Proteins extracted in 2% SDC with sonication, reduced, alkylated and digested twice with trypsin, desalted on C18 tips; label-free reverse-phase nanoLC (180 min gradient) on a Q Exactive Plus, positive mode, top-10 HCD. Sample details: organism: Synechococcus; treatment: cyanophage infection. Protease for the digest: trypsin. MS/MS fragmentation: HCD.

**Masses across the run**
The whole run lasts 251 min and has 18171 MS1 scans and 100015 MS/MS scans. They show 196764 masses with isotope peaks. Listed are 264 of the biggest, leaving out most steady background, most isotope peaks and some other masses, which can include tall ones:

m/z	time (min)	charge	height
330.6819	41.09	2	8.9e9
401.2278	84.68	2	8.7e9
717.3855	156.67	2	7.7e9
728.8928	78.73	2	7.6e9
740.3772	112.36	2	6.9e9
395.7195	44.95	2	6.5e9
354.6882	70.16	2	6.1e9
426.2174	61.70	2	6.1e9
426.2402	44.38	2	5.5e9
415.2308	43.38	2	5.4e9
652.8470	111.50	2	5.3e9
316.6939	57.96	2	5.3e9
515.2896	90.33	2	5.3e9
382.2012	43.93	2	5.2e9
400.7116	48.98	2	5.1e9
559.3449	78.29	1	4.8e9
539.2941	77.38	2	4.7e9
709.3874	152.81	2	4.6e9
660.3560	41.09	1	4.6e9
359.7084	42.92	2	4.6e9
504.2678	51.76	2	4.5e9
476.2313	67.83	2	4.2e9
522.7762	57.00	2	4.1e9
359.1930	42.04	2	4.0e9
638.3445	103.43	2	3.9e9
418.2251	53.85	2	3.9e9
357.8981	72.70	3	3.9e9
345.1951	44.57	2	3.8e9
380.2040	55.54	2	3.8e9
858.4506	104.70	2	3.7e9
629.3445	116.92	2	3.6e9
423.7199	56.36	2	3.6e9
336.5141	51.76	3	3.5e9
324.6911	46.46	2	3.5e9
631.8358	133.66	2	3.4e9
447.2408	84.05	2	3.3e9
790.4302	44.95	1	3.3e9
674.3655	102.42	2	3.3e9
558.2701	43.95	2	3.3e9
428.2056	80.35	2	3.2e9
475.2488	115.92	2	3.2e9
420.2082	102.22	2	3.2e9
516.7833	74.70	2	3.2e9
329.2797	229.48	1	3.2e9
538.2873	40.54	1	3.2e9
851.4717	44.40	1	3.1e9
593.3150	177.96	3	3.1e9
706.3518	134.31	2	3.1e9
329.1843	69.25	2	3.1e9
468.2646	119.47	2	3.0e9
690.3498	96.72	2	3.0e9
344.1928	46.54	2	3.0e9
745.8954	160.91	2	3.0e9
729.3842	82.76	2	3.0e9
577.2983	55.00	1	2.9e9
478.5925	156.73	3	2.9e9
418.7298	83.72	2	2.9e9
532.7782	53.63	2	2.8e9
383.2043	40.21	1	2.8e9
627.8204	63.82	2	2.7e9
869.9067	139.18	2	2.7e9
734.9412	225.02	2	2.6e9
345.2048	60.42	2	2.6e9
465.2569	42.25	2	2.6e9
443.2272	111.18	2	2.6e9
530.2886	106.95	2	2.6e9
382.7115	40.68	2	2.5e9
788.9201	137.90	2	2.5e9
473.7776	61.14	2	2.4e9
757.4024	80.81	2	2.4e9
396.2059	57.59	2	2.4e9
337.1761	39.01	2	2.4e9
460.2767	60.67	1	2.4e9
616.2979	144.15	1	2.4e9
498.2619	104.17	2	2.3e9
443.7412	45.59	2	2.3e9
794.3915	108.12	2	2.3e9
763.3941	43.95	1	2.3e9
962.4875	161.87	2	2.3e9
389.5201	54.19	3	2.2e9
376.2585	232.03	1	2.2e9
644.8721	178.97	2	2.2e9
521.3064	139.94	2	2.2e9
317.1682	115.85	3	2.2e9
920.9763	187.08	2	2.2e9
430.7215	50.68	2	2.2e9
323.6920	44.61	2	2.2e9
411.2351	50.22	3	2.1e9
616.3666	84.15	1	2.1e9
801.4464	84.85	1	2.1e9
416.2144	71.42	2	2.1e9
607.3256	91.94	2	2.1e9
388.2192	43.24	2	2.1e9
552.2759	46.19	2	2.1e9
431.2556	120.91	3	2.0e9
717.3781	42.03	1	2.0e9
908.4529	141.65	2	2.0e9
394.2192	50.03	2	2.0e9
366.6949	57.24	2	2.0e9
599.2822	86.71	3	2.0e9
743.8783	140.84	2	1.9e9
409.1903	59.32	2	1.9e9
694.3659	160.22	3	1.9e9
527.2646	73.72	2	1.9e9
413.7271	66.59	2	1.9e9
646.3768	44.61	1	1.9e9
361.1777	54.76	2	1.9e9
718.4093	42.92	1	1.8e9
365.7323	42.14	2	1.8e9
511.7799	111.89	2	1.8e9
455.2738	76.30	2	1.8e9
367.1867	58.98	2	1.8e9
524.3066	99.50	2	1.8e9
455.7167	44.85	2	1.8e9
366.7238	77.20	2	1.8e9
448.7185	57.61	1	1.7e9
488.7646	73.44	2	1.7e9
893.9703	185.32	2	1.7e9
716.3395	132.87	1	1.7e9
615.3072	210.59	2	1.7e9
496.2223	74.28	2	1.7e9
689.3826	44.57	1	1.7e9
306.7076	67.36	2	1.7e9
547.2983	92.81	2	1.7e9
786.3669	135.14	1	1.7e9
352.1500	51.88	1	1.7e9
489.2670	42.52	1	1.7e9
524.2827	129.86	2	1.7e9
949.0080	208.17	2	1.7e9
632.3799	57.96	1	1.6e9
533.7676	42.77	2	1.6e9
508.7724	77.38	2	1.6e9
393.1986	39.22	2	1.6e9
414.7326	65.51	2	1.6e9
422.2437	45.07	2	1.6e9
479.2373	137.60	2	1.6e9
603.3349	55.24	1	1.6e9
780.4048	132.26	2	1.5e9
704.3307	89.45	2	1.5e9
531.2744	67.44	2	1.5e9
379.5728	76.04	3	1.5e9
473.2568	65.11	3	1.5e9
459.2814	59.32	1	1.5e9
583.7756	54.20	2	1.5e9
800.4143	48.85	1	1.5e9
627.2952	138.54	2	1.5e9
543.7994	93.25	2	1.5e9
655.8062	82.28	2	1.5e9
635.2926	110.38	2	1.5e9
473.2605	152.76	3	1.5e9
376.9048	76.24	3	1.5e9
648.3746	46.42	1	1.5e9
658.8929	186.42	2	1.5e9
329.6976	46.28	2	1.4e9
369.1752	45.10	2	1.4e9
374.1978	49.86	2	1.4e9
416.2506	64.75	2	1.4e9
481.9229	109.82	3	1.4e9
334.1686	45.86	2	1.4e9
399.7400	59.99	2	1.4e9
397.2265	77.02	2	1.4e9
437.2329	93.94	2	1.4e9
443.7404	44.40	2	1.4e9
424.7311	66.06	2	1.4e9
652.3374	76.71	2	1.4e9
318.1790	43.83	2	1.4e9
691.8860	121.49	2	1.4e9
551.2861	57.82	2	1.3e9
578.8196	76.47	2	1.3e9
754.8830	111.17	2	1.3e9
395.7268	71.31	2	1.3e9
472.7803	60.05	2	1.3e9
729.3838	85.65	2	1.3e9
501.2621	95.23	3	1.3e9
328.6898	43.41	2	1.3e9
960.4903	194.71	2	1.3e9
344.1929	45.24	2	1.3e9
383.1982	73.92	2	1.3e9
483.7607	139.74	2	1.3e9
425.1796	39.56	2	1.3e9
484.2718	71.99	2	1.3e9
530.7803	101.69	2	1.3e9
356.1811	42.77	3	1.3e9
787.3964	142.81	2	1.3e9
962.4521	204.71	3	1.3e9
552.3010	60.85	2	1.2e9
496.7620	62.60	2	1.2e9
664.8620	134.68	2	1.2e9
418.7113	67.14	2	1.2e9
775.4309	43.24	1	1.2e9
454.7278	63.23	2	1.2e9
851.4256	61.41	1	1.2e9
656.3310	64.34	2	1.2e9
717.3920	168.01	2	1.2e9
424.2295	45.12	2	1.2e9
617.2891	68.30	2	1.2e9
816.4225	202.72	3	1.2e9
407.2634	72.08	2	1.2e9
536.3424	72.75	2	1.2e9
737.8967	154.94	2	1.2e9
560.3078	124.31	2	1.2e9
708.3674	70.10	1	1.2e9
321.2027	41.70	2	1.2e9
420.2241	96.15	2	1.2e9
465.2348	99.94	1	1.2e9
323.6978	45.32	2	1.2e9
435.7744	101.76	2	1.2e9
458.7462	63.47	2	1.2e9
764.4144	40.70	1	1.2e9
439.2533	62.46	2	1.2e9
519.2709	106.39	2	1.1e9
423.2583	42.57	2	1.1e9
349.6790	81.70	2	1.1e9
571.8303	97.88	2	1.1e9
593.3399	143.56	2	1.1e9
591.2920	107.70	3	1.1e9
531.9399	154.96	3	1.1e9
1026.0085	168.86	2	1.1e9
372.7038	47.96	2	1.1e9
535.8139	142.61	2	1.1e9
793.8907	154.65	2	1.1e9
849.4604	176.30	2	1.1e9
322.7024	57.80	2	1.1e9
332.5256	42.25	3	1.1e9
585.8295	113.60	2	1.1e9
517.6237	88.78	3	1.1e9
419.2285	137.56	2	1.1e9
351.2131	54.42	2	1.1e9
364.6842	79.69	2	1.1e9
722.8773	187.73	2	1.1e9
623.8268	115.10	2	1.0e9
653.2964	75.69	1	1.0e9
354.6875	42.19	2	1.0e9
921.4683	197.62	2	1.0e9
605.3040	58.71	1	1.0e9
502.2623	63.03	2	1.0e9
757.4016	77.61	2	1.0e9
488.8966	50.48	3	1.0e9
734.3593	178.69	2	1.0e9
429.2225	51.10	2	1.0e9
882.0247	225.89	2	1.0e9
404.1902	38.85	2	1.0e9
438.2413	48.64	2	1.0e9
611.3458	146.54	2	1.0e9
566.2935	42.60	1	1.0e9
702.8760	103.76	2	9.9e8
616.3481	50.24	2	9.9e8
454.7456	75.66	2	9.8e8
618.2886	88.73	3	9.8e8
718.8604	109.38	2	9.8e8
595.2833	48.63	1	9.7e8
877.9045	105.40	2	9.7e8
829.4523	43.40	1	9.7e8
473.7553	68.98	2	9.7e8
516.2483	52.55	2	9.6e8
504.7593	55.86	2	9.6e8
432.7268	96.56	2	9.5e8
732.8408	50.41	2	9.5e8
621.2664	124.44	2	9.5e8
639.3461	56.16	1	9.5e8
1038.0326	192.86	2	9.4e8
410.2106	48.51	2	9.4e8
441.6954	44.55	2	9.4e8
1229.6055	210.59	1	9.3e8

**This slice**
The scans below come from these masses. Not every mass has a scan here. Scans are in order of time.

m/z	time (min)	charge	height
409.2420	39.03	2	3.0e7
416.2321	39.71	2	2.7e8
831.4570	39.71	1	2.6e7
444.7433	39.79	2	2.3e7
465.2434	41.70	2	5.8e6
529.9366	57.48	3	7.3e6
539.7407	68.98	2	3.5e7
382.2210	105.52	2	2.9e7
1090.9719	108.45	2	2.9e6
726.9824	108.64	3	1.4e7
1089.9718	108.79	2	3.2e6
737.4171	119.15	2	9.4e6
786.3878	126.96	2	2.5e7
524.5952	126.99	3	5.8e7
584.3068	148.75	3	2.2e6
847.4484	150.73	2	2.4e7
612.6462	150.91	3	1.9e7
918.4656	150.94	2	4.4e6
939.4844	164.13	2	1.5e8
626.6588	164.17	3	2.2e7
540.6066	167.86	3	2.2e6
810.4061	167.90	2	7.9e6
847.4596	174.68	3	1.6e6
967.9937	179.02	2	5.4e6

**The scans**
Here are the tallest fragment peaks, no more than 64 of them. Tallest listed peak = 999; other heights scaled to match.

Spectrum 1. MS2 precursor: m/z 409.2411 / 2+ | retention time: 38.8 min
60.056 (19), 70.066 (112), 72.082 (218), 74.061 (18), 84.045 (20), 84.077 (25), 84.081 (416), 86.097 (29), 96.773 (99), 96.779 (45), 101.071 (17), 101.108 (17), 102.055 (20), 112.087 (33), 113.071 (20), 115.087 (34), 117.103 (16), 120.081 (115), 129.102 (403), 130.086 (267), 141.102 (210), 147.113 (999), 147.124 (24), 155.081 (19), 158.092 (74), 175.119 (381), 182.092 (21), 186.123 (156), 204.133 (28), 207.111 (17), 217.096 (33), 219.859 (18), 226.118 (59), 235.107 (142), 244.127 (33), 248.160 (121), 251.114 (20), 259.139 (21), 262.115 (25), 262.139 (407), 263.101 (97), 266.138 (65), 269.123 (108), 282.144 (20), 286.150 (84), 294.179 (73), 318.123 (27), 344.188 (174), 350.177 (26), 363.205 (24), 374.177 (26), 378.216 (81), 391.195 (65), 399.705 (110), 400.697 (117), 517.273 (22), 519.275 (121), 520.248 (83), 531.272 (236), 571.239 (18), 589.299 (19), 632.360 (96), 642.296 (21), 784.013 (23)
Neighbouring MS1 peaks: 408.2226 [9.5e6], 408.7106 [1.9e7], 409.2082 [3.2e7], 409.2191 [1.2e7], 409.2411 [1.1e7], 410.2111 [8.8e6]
Likeliest peptide: no reliable match

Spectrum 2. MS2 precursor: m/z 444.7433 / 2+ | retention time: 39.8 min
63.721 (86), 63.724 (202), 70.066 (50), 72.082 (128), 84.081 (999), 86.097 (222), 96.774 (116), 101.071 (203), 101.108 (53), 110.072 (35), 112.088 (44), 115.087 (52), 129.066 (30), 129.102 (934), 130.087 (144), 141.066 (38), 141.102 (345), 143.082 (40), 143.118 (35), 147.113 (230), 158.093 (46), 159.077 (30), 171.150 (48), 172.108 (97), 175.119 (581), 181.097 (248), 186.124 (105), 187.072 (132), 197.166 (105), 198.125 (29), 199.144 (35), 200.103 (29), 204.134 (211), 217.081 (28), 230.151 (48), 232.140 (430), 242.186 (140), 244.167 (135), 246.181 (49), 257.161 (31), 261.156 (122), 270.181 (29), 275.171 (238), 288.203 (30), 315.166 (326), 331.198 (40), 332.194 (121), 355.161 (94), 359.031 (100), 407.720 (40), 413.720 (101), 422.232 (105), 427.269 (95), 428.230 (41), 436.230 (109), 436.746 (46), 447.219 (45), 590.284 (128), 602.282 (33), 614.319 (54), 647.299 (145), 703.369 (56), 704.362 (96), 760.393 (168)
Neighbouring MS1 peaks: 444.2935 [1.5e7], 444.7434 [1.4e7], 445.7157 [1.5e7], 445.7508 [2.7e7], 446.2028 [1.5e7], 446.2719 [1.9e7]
Likeliest peptide: KLAED[Carbamidomethyl]AGK
Certainty: 70%
Fragment annotation: imm K-NH3 84.081, y1-H2O 129.102, y3 275.171, y1 147.113, imm L/I 86.097, y2 204.134, y6 647.299, y1-NH3 130.087, b2 242.186, prec-NH3++ 436.230, y2-H2O 186.124, b5 614.319, a1 101.108, y4 447.219, y3-H2O 257.161

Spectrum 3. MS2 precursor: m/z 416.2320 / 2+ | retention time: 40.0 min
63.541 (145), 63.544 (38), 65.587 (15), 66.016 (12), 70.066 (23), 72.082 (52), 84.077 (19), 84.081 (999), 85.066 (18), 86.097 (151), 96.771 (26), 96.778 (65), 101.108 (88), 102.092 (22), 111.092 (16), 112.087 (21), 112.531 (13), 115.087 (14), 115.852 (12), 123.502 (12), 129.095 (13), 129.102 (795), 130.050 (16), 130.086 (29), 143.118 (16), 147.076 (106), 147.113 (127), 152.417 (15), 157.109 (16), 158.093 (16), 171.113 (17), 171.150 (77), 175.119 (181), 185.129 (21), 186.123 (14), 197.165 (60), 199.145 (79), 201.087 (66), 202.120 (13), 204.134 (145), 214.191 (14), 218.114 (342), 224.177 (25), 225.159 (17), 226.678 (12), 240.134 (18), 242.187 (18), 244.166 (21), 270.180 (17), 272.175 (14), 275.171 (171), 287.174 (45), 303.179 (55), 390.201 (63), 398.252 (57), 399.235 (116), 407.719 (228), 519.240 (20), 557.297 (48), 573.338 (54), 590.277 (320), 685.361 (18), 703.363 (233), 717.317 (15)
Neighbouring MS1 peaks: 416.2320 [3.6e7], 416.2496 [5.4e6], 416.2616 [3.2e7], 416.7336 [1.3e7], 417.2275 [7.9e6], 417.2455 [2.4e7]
Likeliest peptide: KLAEDAGK
Certainty: 99%
Fragment annotation: imm K-NH3 84.081, y1-H2O 129.102, y6 590.277, y7 703.363, prec-NH3++ 407.719, y3 275.171, imm L/I 86.097, y2 204.134, y1 147.113, a1 101.108, y4 390.201, b5 557.297, y1-NH3 130.086, b2-H2O 224.177, y5 519.240, b2 242.187, b7 685.361, b2-NH3 225.159, a2 214.191, y2-H2O 186.123

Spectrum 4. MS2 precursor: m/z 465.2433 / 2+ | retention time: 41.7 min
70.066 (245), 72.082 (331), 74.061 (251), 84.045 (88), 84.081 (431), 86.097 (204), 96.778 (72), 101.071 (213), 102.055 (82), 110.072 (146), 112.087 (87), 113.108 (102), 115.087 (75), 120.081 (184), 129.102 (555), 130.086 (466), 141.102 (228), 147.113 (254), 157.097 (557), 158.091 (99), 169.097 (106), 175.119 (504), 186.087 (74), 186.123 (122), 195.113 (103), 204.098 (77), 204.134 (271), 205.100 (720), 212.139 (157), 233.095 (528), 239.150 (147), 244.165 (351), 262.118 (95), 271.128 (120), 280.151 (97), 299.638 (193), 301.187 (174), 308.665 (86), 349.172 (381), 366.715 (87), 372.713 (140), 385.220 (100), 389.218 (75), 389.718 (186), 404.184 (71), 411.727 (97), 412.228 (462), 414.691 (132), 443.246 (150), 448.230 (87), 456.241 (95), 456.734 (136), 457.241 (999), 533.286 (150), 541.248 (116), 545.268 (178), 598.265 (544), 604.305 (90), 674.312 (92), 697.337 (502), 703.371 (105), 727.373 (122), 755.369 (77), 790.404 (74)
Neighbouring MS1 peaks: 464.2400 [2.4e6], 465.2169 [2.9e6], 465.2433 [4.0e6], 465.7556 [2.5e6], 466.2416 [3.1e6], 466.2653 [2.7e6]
Likeliest peptide: VREPGSER
Certainty: 90%
Fragment annotation: y1 175.119, imm V 72.082, imm P 70.066, y5 545.268, b2-NH3 239.150, prec-NH3++ 456.734, a7 727.373, b3 385.220, y1-NH3 158.091, prec-H2O++ 456.241, y6 674.312, imm E-H2O 84.045, imm R-NH3 112.087, imm E 102.055, b7 755.369

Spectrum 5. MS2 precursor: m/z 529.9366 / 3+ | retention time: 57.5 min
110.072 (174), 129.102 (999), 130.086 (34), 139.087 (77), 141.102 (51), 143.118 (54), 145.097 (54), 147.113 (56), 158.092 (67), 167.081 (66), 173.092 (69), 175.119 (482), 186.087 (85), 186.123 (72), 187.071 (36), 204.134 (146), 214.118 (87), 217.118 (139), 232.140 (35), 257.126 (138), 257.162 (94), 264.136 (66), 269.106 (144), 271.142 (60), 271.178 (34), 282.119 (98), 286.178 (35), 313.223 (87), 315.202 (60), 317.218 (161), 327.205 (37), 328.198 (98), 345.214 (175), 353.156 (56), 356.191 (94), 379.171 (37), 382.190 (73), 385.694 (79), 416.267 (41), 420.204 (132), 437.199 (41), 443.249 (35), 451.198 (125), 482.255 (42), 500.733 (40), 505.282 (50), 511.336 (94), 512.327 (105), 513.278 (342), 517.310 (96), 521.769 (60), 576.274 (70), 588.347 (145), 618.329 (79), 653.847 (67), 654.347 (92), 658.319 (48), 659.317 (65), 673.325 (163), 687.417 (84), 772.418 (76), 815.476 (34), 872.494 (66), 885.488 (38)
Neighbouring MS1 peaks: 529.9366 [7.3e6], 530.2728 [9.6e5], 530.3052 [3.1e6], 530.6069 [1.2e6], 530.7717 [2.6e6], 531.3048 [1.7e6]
Likeliest peptide: SGHAPEHGQVATALGR
Certainty: 99%
Fragment annotation: y1 175.119, imm H 110.072, y6 588.347, b9++ 451.198, b3 282.119, y3-NH3 328.198, y5 517.310, GQVA internal 356.191, y13++ isotope 654.347, y7 687.417, y12++ 618.329, y1-NH3 158.092, y13++ 653.847, y9 872.494, b4 353.156, y10++ 505.282, y4 416.267, b10++ 500.733, TAL internal 286.178, y2 232.140, y8 815.476

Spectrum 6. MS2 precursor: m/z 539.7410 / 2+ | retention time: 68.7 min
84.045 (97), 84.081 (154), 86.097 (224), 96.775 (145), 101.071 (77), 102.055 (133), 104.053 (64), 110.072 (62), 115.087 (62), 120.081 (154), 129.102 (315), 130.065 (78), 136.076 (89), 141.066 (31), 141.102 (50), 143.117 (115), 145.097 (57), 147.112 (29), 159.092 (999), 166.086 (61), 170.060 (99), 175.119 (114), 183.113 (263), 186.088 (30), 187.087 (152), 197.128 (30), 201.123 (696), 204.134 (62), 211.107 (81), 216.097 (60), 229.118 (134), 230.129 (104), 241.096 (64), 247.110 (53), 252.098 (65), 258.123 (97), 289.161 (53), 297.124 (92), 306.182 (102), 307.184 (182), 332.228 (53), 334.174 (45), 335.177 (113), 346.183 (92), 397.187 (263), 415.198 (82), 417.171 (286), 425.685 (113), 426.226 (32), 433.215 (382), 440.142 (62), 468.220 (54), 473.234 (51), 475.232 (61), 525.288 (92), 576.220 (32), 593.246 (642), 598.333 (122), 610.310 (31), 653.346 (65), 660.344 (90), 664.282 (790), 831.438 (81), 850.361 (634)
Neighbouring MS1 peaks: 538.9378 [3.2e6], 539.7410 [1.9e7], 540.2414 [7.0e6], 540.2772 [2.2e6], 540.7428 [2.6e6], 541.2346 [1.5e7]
Likeliest peptide: EVWAC[Carbamidomethyl]SGNR
Certainty: 99%
Fragment annotation: imm W 159.092, y6 664.282, a2 201.123, y5 593.246, y7 850.361, y4 433.215, y7-NH3++ 417.171, b3-H2O 397.187, b2 229.118, a1 102.055, y1 175.119, y7++ 425.685, WA-CO internal 230.129, WA internal 258.123, imm E-H2O 84.045, y5++ 297.124, y3 346.183, b3 415.198, b2-H2O 211.107, b4-H2O 468.220, y2 289.161, y5-NH3 576.220

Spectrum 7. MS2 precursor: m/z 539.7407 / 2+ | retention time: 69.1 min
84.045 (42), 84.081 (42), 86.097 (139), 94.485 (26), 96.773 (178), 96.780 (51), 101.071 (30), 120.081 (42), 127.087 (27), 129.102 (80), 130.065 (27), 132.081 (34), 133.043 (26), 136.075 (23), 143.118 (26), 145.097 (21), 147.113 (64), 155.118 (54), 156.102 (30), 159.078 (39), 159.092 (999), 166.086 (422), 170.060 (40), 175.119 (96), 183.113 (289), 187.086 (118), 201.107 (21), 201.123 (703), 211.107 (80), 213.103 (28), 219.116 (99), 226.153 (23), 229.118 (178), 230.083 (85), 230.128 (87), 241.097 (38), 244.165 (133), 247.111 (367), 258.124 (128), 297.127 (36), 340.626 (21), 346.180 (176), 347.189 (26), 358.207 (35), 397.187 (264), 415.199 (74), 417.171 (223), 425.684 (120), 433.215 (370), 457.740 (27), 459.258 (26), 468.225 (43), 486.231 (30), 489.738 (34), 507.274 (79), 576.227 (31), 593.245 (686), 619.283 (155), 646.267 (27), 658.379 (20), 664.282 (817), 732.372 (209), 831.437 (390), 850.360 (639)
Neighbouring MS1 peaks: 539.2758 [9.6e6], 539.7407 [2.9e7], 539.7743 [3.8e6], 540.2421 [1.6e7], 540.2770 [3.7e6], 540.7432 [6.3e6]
Same precursor as scan 6 and at about the same time. The peaks in common include scan 6's y1, y3, y4, y5, y5++, y6, y7 and y7++.
Likeliest peptide: EVWAC[Carbamidomethyl]SGNR
Certainty: 99%
Fragment annotation: imm W 159.092, y6 664.282, a2 201.123, y5 593.245, y7 850.360, y4 433.215, b3-H2O 397.187, y7-NH3++ 417.171, b2 229.118, y3 346.180, WA internal 258.124, y7++ 425.684, y1 175.119, WA-CO internal 230.128, b2-H2O 211.107, b3 415.199, b4-H2O 468.225, imm E-H2O 84.045, y5++ 297.127, b4 486.231, b5 646.267, imm C(cam) 133.043

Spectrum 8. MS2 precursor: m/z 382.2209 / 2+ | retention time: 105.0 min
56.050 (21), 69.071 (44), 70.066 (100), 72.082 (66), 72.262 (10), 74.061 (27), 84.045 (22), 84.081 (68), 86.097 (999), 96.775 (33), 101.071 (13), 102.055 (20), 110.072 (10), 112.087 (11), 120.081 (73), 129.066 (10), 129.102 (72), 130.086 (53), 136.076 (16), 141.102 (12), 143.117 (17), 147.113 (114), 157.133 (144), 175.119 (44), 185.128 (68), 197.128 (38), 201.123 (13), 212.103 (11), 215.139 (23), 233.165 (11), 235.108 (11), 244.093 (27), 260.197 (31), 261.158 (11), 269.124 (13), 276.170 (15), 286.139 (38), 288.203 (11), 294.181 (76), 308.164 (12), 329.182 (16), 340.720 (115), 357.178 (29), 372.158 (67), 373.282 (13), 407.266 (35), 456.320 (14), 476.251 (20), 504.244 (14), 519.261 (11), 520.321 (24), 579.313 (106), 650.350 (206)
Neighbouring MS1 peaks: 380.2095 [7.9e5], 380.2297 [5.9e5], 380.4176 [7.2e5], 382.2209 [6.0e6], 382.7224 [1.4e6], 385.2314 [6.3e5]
Likeliest peptide: IAGDLFK
Certainty: 95%
Fragment annotation: imm L/I 86.097, y6 650.350, a2 157.133, y1 147.113, y5 579.313, y2 294.181, imm F 120.081, y1-H2O 129.102, b2 185.128, imm K-NH3 84.081, y1-NH3 130.086, GDL internal 286.139, y3 407.266, b4 357.178, AGD internal 244.093, a4 329.182, y2-H2O 276.170, AG-CO internal 101.071, LF internal 261.158, LF-CO internal 233.165, AG internal 129.066

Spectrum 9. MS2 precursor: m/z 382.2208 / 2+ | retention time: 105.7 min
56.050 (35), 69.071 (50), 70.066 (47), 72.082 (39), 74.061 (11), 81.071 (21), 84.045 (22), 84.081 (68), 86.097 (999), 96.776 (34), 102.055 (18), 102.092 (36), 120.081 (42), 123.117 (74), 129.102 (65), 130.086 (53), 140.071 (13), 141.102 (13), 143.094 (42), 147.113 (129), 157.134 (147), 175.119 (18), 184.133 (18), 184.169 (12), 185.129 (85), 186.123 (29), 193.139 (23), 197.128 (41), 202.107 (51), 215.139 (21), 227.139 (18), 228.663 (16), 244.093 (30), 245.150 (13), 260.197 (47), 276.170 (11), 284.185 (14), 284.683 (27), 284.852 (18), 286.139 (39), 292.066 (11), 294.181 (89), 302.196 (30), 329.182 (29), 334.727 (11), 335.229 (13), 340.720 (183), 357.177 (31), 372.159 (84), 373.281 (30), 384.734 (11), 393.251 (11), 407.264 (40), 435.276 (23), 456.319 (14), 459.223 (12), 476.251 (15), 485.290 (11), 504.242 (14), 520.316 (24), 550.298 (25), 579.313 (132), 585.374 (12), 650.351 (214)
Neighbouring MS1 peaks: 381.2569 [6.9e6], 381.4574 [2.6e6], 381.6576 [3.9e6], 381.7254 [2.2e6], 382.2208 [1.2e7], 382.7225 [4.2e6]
The same precursor as scan 8. Shared peaks include scan 8's b2, b4, y1, y2, y3, y5 and y6.
Likeliest peptide: IAGDLFK
Certainty: 95%
Fragment annotation: imm L/I 86.097, y6 650.351, a2 157.134, y5 579.313, y1 147.113, y2 294.181, b2 185.129, imm K-NH3 84.081, y1-H2O 129.102, y1-NH3 130.086, imm F 120.081, y3 407.264, GDL internal 286.139, b4 357.177, AGD internal 244.093, a4 329.182, y2-H2O 276.170

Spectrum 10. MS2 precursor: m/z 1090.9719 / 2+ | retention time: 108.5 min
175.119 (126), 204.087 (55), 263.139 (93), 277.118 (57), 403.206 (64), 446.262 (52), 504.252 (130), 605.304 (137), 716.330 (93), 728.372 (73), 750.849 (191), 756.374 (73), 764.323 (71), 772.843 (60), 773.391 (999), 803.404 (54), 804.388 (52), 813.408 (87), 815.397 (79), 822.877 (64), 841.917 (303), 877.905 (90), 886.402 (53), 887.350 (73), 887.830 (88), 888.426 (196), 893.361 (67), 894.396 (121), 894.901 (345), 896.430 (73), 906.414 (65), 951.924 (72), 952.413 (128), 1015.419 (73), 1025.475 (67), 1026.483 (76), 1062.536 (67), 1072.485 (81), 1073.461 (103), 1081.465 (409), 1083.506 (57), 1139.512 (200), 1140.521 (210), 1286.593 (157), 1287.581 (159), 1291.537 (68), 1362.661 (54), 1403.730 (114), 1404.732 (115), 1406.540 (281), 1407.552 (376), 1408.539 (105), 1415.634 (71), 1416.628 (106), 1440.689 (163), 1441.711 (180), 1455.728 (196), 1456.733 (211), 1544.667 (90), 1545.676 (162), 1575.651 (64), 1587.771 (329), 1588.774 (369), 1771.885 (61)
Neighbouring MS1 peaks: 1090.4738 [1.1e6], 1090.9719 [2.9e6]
Likeliest peptide: FEDGSVEEFGGHDPATTNNR at M+2
Certainty: 99%
Fragment annotation: y7 773.391, prec-NH3++ 1081.465, b13 isotope 1407.552, y17++ isotope 894.901, b13 1406.540, y11 isotope 1140.521, y11 1139.512, y8 888.426, y14 isotope 1545.676, y12 1286.593, y5 605.304, y4 504.252, y1 175.119, y17++ 894.396, y13 isotope 1416.628, y14 1544.667, y9 isotope 1026.483, y7-NH3 756.374, y18++ 951.924, b7 764.323, y13 1415.634, b12 1291.537, y9 1025.475, b8 893.361, y3 403.206, y14++ 772.843, b2 277.118

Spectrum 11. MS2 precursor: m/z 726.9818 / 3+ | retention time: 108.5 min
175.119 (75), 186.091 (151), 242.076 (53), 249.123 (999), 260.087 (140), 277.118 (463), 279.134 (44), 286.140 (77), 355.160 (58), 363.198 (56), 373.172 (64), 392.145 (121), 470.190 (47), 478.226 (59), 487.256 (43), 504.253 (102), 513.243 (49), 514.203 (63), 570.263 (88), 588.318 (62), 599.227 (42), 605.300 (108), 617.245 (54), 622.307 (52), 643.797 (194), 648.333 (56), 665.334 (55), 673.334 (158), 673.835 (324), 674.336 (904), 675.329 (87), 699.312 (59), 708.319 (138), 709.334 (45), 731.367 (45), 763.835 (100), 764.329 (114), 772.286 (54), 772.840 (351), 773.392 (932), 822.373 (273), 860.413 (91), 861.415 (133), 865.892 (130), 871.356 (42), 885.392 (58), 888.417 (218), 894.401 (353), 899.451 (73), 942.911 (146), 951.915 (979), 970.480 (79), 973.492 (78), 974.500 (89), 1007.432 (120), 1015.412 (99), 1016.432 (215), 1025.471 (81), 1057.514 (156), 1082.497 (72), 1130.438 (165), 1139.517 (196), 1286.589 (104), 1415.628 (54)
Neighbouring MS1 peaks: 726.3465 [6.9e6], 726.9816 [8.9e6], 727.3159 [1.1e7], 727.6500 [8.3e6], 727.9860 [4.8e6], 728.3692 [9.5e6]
Likeliest peptide: FEDGSVEEFGGHDPATTNNR
Certainty: 99%
Fragment annotation: a2 249.123, y18++ 951.915, y7 773.392, b2 277.118, y17++ 894.401, y14++ 772.840, y15++ 822.373, y8 888.417, y19++ 1016.432, y11 1139.517, y12++ 643.797, y18-H2O++ 942.911, DGS internal 260.087, y13++ 708.319, y16++ 865.892, b3 392.145, y19-H2O++ 1007.432, y14-NH3++ 764.329, y5 605.300, y12 1286.589, y4 504.253, y14-H2O++ 763.835, y11++ 570.263, y9 1025.471, y1 175.119, y10 1082.497, GSVE internal 373.172, y13-H2O++ 699.312, y17-H2O++ 885.392, y13 1415.628, DGS-H2O internal 242.076, y9++ 513.243

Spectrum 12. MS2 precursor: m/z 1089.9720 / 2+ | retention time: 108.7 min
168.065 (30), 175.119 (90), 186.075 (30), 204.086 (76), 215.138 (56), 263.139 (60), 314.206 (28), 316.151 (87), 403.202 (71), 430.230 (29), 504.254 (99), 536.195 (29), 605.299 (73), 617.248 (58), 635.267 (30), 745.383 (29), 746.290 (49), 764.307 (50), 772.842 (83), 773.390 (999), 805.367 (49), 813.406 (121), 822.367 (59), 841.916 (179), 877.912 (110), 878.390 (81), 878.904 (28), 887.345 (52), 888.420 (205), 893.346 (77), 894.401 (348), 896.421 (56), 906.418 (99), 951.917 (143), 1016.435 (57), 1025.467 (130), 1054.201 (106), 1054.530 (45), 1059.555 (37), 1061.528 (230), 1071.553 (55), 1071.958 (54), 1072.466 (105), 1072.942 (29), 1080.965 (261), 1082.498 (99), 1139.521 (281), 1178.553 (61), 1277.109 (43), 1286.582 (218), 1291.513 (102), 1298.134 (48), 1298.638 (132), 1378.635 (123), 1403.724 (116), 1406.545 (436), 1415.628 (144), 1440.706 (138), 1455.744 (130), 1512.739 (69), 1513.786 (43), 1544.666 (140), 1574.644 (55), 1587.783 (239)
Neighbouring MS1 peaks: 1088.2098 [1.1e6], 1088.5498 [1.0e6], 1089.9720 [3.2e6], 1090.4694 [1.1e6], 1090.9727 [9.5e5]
The same neutral mass as scan 11, at another charge and at about the same time. Shared peaks include that scan's y11, y12, y13, y14++, y15++, y17++, y18++ and y19++.
Likeliest peptide: FEDGSVEEFGGHDPATTNNR
Certainty: 99%
Fragment annotation: y7 773.390, b13 1406.545, y17++ 894.401, y11 1139.521, prec-H2O++ 1080.965, y12 1286.582, y8 888.420, y13 1415.628, y18++ 951.917, y14 1544.666, y9 1025.467, b12 1291.513, y4 504.254, y10 1082.498, y1 175.119, SVE internal 316.151, y14++ 772.842, b8 893.346, y5 605.299, y3 403.202, y15++ 822.367, b6-H2O 617.248, y19++ 1016.435, b15 1574.644, b7 764.307, b7-H2O 746.290, b6 635.267, b5 536.195

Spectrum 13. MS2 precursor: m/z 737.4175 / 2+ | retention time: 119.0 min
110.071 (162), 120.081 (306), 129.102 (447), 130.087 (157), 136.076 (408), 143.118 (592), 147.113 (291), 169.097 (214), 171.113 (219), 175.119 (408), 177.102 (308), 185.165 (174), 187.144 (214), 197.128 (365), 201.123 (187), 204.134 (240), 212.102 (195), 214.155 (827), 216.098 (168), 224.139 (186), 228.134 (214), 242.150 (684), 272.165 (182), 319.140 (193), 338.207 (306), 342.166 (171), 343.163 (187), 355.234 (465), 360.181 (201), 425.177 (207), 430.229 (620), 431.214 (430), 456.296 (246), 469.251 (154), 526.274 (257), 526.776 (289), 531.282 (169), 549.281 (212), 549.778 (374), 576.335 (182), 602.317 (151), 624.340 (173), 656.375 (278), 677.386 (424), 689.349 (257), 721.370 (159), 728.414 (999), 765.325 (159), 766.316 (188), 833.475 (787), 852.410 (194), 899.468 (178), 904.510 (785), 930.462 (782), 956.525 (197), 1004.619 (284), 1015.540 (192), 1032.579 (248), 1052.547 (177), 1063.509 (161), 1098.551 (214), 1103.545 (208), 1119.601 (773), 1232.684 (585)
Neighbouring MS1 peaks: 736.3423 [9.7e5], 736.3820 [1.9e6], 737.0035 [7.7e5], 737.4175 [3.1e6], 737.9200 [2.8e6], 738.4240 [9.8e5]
Likeliest peptide: QLLSQAGVTTNTLK
Certainty: 99%
Fragment annotation: prec-H2O++ 728.414, a2 214.155, y8 833.475, y9 904.510, y11 1119.601, b2 242.150, TNTL internal 430.229, y12 1232.684, b3 355.234, y1-H2O 129.102, y6 677.386, b3-NH3 338.207, y1 147.113, AGV internal 228.134, y10-NH3 1015.540, b2-H2O 224.139, y5 576.335, b6-NH3 624.340, y1-NH3 130.087

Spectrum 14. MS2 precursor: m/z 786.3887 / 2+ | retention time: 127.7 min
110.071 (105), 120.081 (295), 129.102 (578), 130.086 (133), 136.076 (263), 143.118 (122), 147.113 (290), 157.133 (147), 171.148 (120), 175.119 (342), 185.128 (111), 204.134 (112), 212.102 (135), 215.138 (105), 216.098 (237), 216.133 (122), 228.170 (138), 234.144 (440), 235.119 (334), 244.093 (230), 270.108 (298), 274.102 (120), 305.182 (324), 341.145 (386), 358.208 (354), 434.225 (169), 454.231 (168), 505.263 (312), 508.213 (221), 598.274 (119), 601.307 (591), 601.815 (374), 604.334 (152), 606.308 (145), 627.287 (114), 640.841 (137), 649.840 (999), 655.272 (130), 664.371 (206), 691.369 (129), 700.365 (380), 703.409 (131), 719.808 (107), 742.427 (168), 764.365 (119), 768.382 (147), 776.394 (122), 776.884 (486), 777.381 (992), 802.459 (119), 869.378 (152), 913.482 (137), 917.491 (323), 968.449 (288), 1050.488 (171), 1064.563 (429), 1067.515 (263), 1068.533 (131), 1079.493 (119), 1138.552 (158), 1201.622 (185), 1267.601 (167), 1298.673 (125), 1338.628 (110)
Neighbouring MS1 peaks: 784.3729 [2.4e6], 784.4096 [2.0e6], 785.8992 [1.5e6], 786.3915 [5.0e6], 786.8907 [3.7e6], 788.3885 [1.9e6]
Likeliest peptide: GDTPHFDVVVAEASK
Certainty: 99%
Fragment annotation: y12++ 649.840, prec-H2O++ 777.381, y11++ 601.307, y1-H2O 129.102, y2 234.144, y10 1064.563, y13++ 700.365, PH internal 235.119, y3 305.182, y9 917.491, y5 505.263, imm F 120.081, y1 147.113, b9 968.449, b10 1067.515, b5 508.213, y11 1201.622, y4 434.225, b12 1267.601, b11 1138.552, y6 604.334, b8 869.378, y12-H2O++ 640.841, y1-NH3 130.086, y12 1298.673, y2-H2O 216.133, b3 274.102, y8 802.459, b13 1338.628, imm H 110.071

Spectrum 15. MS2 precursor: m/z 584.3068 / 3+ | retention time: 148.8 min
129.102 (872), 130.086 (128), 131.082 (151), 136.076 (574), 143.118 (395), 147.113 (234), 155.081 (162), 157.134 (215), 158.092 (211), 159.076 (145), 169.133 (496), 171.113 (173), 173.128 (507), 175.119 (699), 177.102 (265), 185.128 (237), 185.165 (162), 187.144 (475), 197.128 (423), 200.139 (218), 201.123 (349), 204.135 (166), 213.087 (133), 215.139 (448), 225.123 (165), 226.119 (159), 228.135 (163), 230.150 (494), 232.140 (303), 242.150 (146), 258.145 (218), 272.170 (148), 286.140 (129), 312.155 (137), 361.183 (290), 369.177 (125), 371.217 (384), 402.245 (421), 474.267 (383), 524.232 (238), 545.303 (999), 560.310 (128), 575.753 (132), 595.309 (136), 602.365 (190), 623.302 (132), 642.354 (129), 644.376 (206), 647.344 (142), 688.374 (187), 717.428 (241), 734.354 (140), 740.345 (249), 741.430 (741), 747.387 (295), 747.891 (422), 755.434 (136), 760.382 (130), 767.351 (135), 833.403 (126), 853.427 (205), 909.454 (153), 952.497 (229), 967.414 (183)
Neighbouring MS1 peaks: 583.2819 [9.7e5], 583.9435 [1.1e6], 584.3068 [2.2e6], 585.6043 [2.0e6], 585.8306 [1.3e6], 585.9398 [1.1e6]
Likeliest peptide: [Carbamidomethyl]-TVADIQQHLESLSPR
Certainty: 35%
Fragment annotation: y1 175.119, a2 230.150, y13++ isotope 747.891, y13++ 747.387, b2 258.145, y1-NH3 158.092, y6 688.374, y4-NH3++ 228.135, a1 131.082, y2 272.170, b1 159.076

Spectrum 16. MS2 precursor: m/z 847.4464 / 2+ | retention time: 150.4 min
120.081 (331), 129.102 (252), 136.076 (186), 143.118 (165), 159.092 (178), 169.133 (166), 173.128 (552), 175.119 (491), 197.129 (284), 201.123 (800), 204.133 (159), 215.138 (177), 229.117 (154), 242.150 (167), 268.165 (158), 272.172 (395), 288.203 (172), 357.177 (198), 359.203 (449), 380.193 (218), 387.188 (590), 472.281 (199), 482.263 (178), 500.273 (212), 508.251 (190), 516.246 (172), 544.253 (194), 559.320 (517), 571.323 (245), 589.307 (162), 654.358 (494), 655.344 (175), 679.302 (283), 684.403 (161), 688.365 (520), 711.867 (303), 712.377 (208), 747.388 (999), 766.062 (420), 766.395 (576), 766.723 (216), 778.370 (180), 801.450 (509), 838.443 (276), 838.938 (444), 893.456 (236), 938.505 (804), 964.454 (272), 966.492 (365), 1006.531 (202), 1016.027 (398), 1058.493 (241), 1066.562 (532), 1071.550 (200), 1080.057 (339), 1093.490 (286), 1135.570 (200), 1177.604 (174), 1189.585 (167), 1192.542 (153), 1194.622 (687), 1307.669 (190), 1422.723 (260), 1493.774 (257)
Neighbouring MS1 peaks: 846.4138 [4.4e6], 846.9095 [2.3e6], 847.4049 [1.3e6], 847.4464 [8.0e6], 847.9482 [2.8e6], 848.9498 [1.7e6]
Likeliest peptide: TVADIQQHLESLSPR
Certainty: 99%
Fragment annotation: y13++ 747.388, y8 938.505, b2 201.123, y10 1194.622, b4 387.188, a2 173.128, y9 1066.562, y6 688.365, y5 559.320, y7 801.450, y11++ 654.358, y1 175.119, y3 359.203, prec-NH3++ 838.938, y2 272.172, b13++ 711.867, prec-H2O++ 838.443, b13 1422.723, y13 1493.774, b8 893.456, HLE internal 380.193, b5 500.273, b9 1006.531, b10 1135.570, DIQ internal 357.177, QHLE internal 508.251, b5-H2O 482.263, y10-NH3 1177.604, IQ internal 242.150, y10-NH3++ 589.307, DI internal 229.117

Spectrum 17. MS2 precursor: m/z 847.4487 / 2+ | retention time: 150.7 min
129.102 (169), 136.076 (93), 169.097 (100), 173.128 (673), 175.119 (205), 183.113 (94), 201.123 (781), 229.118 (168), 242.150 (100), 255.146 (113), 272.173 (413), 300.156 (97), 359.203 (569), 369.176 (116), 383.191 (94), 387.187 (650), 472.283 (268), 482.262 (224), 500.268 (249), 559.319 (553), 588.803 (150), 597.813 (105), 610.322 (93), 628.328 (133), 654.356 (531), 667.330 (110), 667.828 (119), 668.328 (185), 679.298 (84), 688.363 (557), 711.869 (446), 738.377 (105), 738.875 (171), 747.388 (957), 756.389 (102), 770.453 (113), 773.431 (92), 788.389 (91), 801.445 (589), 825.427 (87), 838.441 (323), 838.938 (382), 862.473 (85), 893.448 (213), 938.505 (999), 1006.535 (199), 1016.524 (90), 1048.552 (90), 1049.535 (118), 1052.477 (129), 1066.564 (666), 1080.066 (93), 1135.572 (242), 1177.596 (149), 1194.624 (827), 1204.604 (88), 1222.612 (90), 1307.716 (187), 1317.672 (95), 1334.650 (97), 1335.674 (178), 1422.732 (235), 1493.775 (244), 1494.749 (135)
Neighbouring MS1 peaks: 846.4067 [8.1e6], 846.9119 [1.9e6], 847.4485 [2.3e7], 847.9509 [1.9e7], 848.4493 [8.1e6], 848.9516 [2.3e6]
Same precursor as scan 16 and at about the same time. Shared peaks include that scan's y6, y7, y8, y9, y10, y11++, y13 and y13++.
Likeliest peptide: TVADIQQHLESLSPR
Certainty: 99%
Fragment annotation: y8 938.505, y13++ 747.388, y10 1194.624, b2 201.123, a2 173.128, y9 1066.564, b4 387.187, y7 801.445, y3 359.203, y6 688.363, y5 559.319, y11++ 654.356, b13++ 711.869, y2 272.173, prec-NH3++ 838.938, prec-H2O++ 838.441, y4 472.283, b5 500.268, y13 1493.775, b10 1135.572, b13 1422.732, b5-H2O 482.262, b8 893.448, y1 175.119, b9 1006.535, y11 1307.716, b12 1335.674, y13-NH3++ 738.875, DI internal 229.118, y10-H2O++ 588.803, y10-NH3 1177.596, b6 628.328, y9-NH3 1049.535, b4-H2O 369.176, y2-NH3 255.146, y10++ 597.813, b7-H2O 738.377, b7 756.389, IQ internal 242.150, ADI internal 300.156, b12-H2O 1317.672, b2-H2O 183.113, b6-H2O 610.322, b11 1222.612, y9-H2O 1048.552, b11-H2O 1204.604

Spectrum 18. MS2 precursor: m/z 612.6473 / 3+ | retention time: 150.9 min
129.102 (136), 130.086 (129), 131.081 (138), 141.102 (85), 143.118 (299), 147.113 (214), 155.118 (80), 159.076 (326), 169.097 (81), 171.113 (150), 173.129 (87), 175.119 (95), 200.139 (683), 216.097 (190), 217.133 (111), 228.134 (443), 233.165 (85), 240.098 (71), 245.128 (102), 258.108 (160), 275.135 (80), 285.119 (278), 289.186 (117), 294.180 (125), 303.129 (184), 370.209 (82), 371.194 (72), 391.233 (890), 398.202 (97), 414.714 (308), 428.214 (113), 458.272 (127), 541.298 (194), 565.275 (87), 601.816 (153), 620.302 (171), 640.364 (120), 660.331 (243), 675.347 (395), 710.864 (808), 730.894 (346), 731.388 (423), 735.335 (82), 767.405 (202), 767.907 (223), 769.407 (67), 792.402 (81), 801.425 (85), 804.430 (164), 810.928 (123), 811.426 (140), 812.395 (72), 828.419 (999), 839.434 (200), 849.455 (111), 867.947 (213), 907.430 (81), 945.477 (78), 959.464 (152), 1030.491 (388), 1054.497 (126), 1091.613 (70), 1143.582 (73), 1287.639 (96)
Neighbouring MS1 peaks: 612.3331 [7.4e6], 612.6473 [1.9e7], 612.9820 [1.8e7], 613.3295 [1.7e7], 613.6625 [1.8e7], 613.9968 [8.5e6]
Likeliest peptide: TGGSIAFTRPLN[Deamidated]GGDPFK
Certainty: 99%
Fragment annotation: y3 391.233, y13++ 710.864, y12++ 675.347, b2 159.076, b4-H2O 285.119, y14++ isotope 767.907, y1 147.113, y17++ 867.947, y14++ 767.405, y16++ 839.434, b3 216.097, b4 303.129, y6 620.302, y11++ 601.816, y15++ isotope 811.426, a2 131.081, y1-H2O 129.102, y1-NH3 130.086, y2 294.180, y15++ 810.928, b5-H2O 398.202, y7 735.335, a4 275.135, y9 945.477

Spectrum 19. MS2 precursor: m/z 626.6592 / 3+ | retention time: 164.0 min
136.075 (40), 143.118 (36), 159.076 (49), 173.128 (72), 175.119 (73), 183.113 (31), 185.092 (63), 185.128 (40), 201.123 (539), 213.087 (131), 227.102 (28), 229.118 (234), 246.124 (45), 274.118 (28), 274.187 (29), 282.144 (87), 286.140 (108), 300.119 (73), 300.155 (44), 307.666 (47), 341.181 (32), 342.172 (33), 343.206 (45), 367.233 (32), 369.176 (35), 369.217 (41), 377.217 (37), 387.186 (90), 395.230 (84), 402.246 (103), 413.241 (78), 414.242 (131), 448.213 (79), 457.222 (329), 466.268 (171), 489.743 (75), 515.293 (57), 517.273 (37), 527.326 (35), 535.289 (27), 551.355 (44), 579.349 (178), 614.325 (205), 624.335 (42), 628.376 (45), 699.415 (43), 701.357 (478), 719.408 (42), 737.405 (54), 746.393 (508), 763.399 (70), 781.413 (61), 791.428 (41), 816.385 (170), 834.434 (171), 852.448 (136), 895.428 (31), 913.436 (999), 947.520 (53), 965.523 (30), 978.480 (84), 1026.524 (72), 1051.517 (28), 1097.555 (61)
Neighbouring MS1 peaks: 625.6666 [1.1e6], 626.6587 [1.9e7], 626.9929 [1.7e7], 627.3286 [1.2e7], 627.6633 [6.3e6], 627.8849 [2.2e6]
Likeliest peptide: DLGTPPSLALPDSPDQVR
Certainty: 99%
Fragment annotation: y8 913.436, a2 201.123, y14++ 746.393, y6 701.357, y8++ 457.222, b2 229.118, y5 614.325, PPSLAL internal 579.349, PPSLA internal 466.268, b9-H2O 834.434, y7 816.385, b9 852.448, PD internal 213.087, b3 286.140, y3 402.246, b4 387.186, PPS internal 282.144, PPSL internal 395.230, y8-H2O++ 448.213, PDS internal 300.119, y1 175.119, y9 1026.524, b8-H2O 763.399, PS internal 185.092, b8 781.413, y10 1097.555, b10-H2O 947.520, GT internal 159.076, y5++ 307.666, LA internal 185.128, y4 517.273, b4-H2O 369.176, y8-H2O 895.428, b10 965.523, y2 274.187

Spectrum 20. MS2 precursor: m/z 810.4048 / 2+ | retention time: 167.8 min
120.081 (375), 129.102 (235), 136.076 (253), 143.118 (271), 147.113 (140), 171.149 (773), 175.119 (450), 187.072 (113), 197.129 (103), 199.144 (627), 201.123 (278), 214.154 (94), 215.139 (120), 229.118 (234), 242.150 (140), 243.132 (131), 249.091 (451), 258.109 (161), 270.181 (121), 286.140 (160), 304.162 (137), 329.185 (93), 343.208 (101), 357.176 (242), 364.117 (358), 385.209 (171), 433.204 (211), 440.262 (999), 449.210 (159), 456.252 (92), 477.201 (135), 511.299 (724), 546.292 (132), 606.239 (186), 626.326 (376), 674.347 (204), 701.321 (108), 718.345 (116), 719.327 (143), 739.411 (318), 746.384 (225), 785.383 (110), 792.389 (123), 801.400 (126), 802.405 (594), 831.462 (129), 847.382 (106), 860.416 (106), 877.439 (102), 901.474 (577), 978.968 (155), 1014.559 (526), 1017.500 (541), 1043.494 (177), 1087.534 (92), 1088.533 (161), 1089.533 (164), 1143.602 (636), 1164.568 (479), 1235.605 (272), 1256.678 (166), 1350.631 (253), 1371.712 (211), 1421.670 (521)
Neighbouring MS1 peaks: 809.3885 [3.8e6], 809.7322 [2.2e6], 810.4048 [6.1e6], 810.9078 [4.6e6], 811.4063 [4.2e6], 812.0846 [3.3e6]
Likeliest peptide: M[Oxidation]TDIELVQQLEER
Certainty: 99%
Fragment annotation: y9 1143.602, y6 802.405, y7 901.474, y8 1014.559, b2 249.091, y1 175.119, b3 364.117, y3 433.204, y11 1371.712, y5 674.347, b5 606.239, y10 1256.678, a4 449.210, b6 719.327, y2 304.162, b4 477.201, y4 546.292, prec-H2O++ 801.400, y6-NH3 785.383, b6-H2O 701.321

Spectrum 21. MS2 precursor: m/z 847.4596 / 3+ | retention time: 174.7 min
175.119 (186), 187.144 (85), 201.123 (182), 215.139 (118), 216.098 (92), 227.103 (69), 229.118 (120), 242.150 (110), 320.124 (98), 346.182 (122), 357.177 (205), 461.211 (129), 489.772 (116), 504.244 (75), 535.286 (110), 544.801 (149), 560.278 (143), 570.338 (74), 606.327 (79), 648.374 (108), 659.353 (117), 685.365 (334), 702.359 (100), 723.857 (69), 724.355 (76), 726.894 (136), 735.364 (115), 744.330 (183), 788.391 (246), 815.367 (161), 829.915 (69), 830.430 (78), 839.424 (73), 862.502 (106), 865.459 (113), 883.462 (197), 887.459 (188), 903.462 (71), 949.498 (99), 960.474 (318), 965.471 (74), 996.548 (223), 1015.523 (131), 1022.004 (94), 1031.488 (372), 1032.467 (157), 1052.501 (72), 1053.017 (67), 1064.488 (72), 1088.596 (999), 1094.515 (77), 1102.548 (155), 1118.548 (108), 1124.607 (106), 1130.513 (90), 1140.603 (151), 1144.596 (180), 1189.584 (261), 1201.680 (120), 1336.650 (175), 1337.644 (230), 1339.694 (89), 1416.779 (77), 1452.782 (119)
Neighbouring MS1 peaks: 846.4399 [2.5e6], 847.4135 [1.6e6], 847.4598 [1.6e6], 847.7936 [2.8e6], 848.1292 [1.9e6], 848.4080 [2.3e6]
Likeliest peptide: RASIAADPTLQSQLPETLLTSTAR
Certainty: 99%
Fragment annotation: y10 1088.596, b7 685.365, b10 996.548, b9 883.462, y1 175.119, y10++ 544.801, b14++ 726.894, y11 1201.680, b14 1452.782, b10-H2O++ 489.772, b9-H2O 865.459, y5 535.286, y6 648.374, y8 862.502, b11 1124.607, b13 1339.694, b12++ 606.327, y13 1416.779, b6 570.338
Likely co-fragmented peptide: DLQFSSQVEVVDGNR [z=2] - b2 229.118, y3 346.182, b3 357.177, y4 461.211, b4 504.244, y5 560.278, y7 788.391, y8 887.459, y9 1015.523, y10 1102.548, y11 1189.584, y12 1336.650

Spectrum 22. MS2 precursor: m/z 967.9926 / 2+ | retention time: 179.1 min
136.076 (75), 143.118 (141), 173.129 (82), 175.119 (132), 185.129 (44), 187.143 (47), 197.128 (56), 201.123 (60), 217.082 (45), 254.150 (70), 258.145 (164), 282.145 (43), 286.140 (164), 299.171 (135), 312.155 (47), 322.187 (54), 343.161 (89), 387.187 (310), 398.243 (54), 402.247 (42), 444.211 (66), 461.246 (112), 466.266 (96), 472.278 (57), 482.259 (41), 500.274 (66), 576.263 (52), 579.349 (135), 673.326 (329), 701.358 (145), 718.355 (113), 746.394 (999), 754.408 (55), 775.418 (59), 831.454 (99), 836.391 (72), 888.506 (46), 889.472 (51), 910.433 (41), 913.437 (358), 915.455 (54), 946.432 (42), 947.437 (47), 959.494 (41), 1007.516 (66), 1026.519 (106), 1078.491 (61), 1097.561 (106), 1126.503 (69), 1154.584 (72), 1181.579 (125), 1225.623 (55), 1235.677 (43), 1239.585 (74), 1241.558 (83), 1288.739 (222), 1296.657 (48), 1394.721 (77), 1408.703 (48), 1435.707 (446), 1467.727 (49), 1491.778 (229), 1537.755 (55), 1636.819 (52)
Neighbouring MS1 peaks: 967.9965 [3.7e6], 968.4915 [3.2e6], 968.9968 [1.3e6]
Compared with scan 19, this peptide measures about 57.01 Da heavier. Recurring here: that scan's y1, y3, y6, y8, y9, y10 and y14++. Moved by the same mass: scan 19's b2 to 286.140, b3 to 343.161, b4 to 444.211.
Likeliest peptide: [Carbamidomethyl]-DLGTPPSLALPDSPDQVR
Certainty: 65%
Runners-up: D[Carbamidomethyl]LGTPPSLALPDSPDQVR - 5%
Fragment annotation for the first candidate: y14++ 746.394, y8 913.437, y14 1491.778, b2 286.140, a2 258.145, y6 701.358, PPSLAL internal 579.349, y1 175.119, y9 1026.519, y10 1097.561, PPSLA internal 466.266, b3 343.161, y13 1394.721, b4 444.211, PPS internal 282.145, y3 402.247

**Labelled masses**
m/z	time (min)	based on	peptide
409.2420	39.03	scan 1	unknown
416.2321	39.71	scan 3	KLAEDAGK
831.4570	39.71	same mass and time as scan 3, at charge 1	KLAEDAGK
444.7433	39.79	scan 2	KLAED[Carbamidomethyl]AGK (uncertain)
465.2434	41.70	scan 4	VREPGSER
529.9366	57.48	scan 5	SGHAPEHGQVATALGR
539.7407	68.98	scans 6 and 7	EVWAC[Carbamidomethyl]SGNR
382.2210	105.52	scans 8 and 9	IAGDLFK
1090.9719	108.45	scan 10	FEDGSVEEFGGHDPATTNNR at M+2
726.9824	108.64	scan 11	FEDGSVEEFGGHDPATTNNR
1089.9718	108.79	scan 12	FEDGSVEEFGGHDPATTNNR
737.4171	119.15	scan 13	QLLSQAGVTTNTLK
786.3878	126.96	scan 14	GDTPHFDVVVAEASK
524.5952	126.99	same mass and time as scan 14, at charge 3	GDTPHFDVVVAEASK
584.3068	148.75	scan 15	[Carbamidomethyl]-TVADIQQHLESLSPR (only a guess)
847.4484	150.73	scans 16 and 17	TVADIQQHLESLSPR
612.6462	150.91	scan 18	TGGSIAFTRPLN[Deamidated]GGDPFK
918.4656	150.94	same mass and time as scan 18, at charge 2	TGGSIAFTRPLN[Deamidated]GGDPFK
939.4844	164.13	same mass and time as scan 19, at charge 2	DLGTPPSLALPDSPDQVR
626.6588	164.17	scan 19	DLGTPPSLALPDSPDQVR
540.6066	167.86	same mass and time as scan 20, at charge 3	M[Oxidation]TDIELVQQLEER
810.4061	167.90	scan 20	M[Oxidation]TDIELVQQLEER
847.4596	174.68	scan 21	RASIAADPTLQSQLPETLLTSTAR
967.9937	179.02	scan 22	[Carbamidomethyl]-DLGTPPSLALPDSPDQVR (uncertain)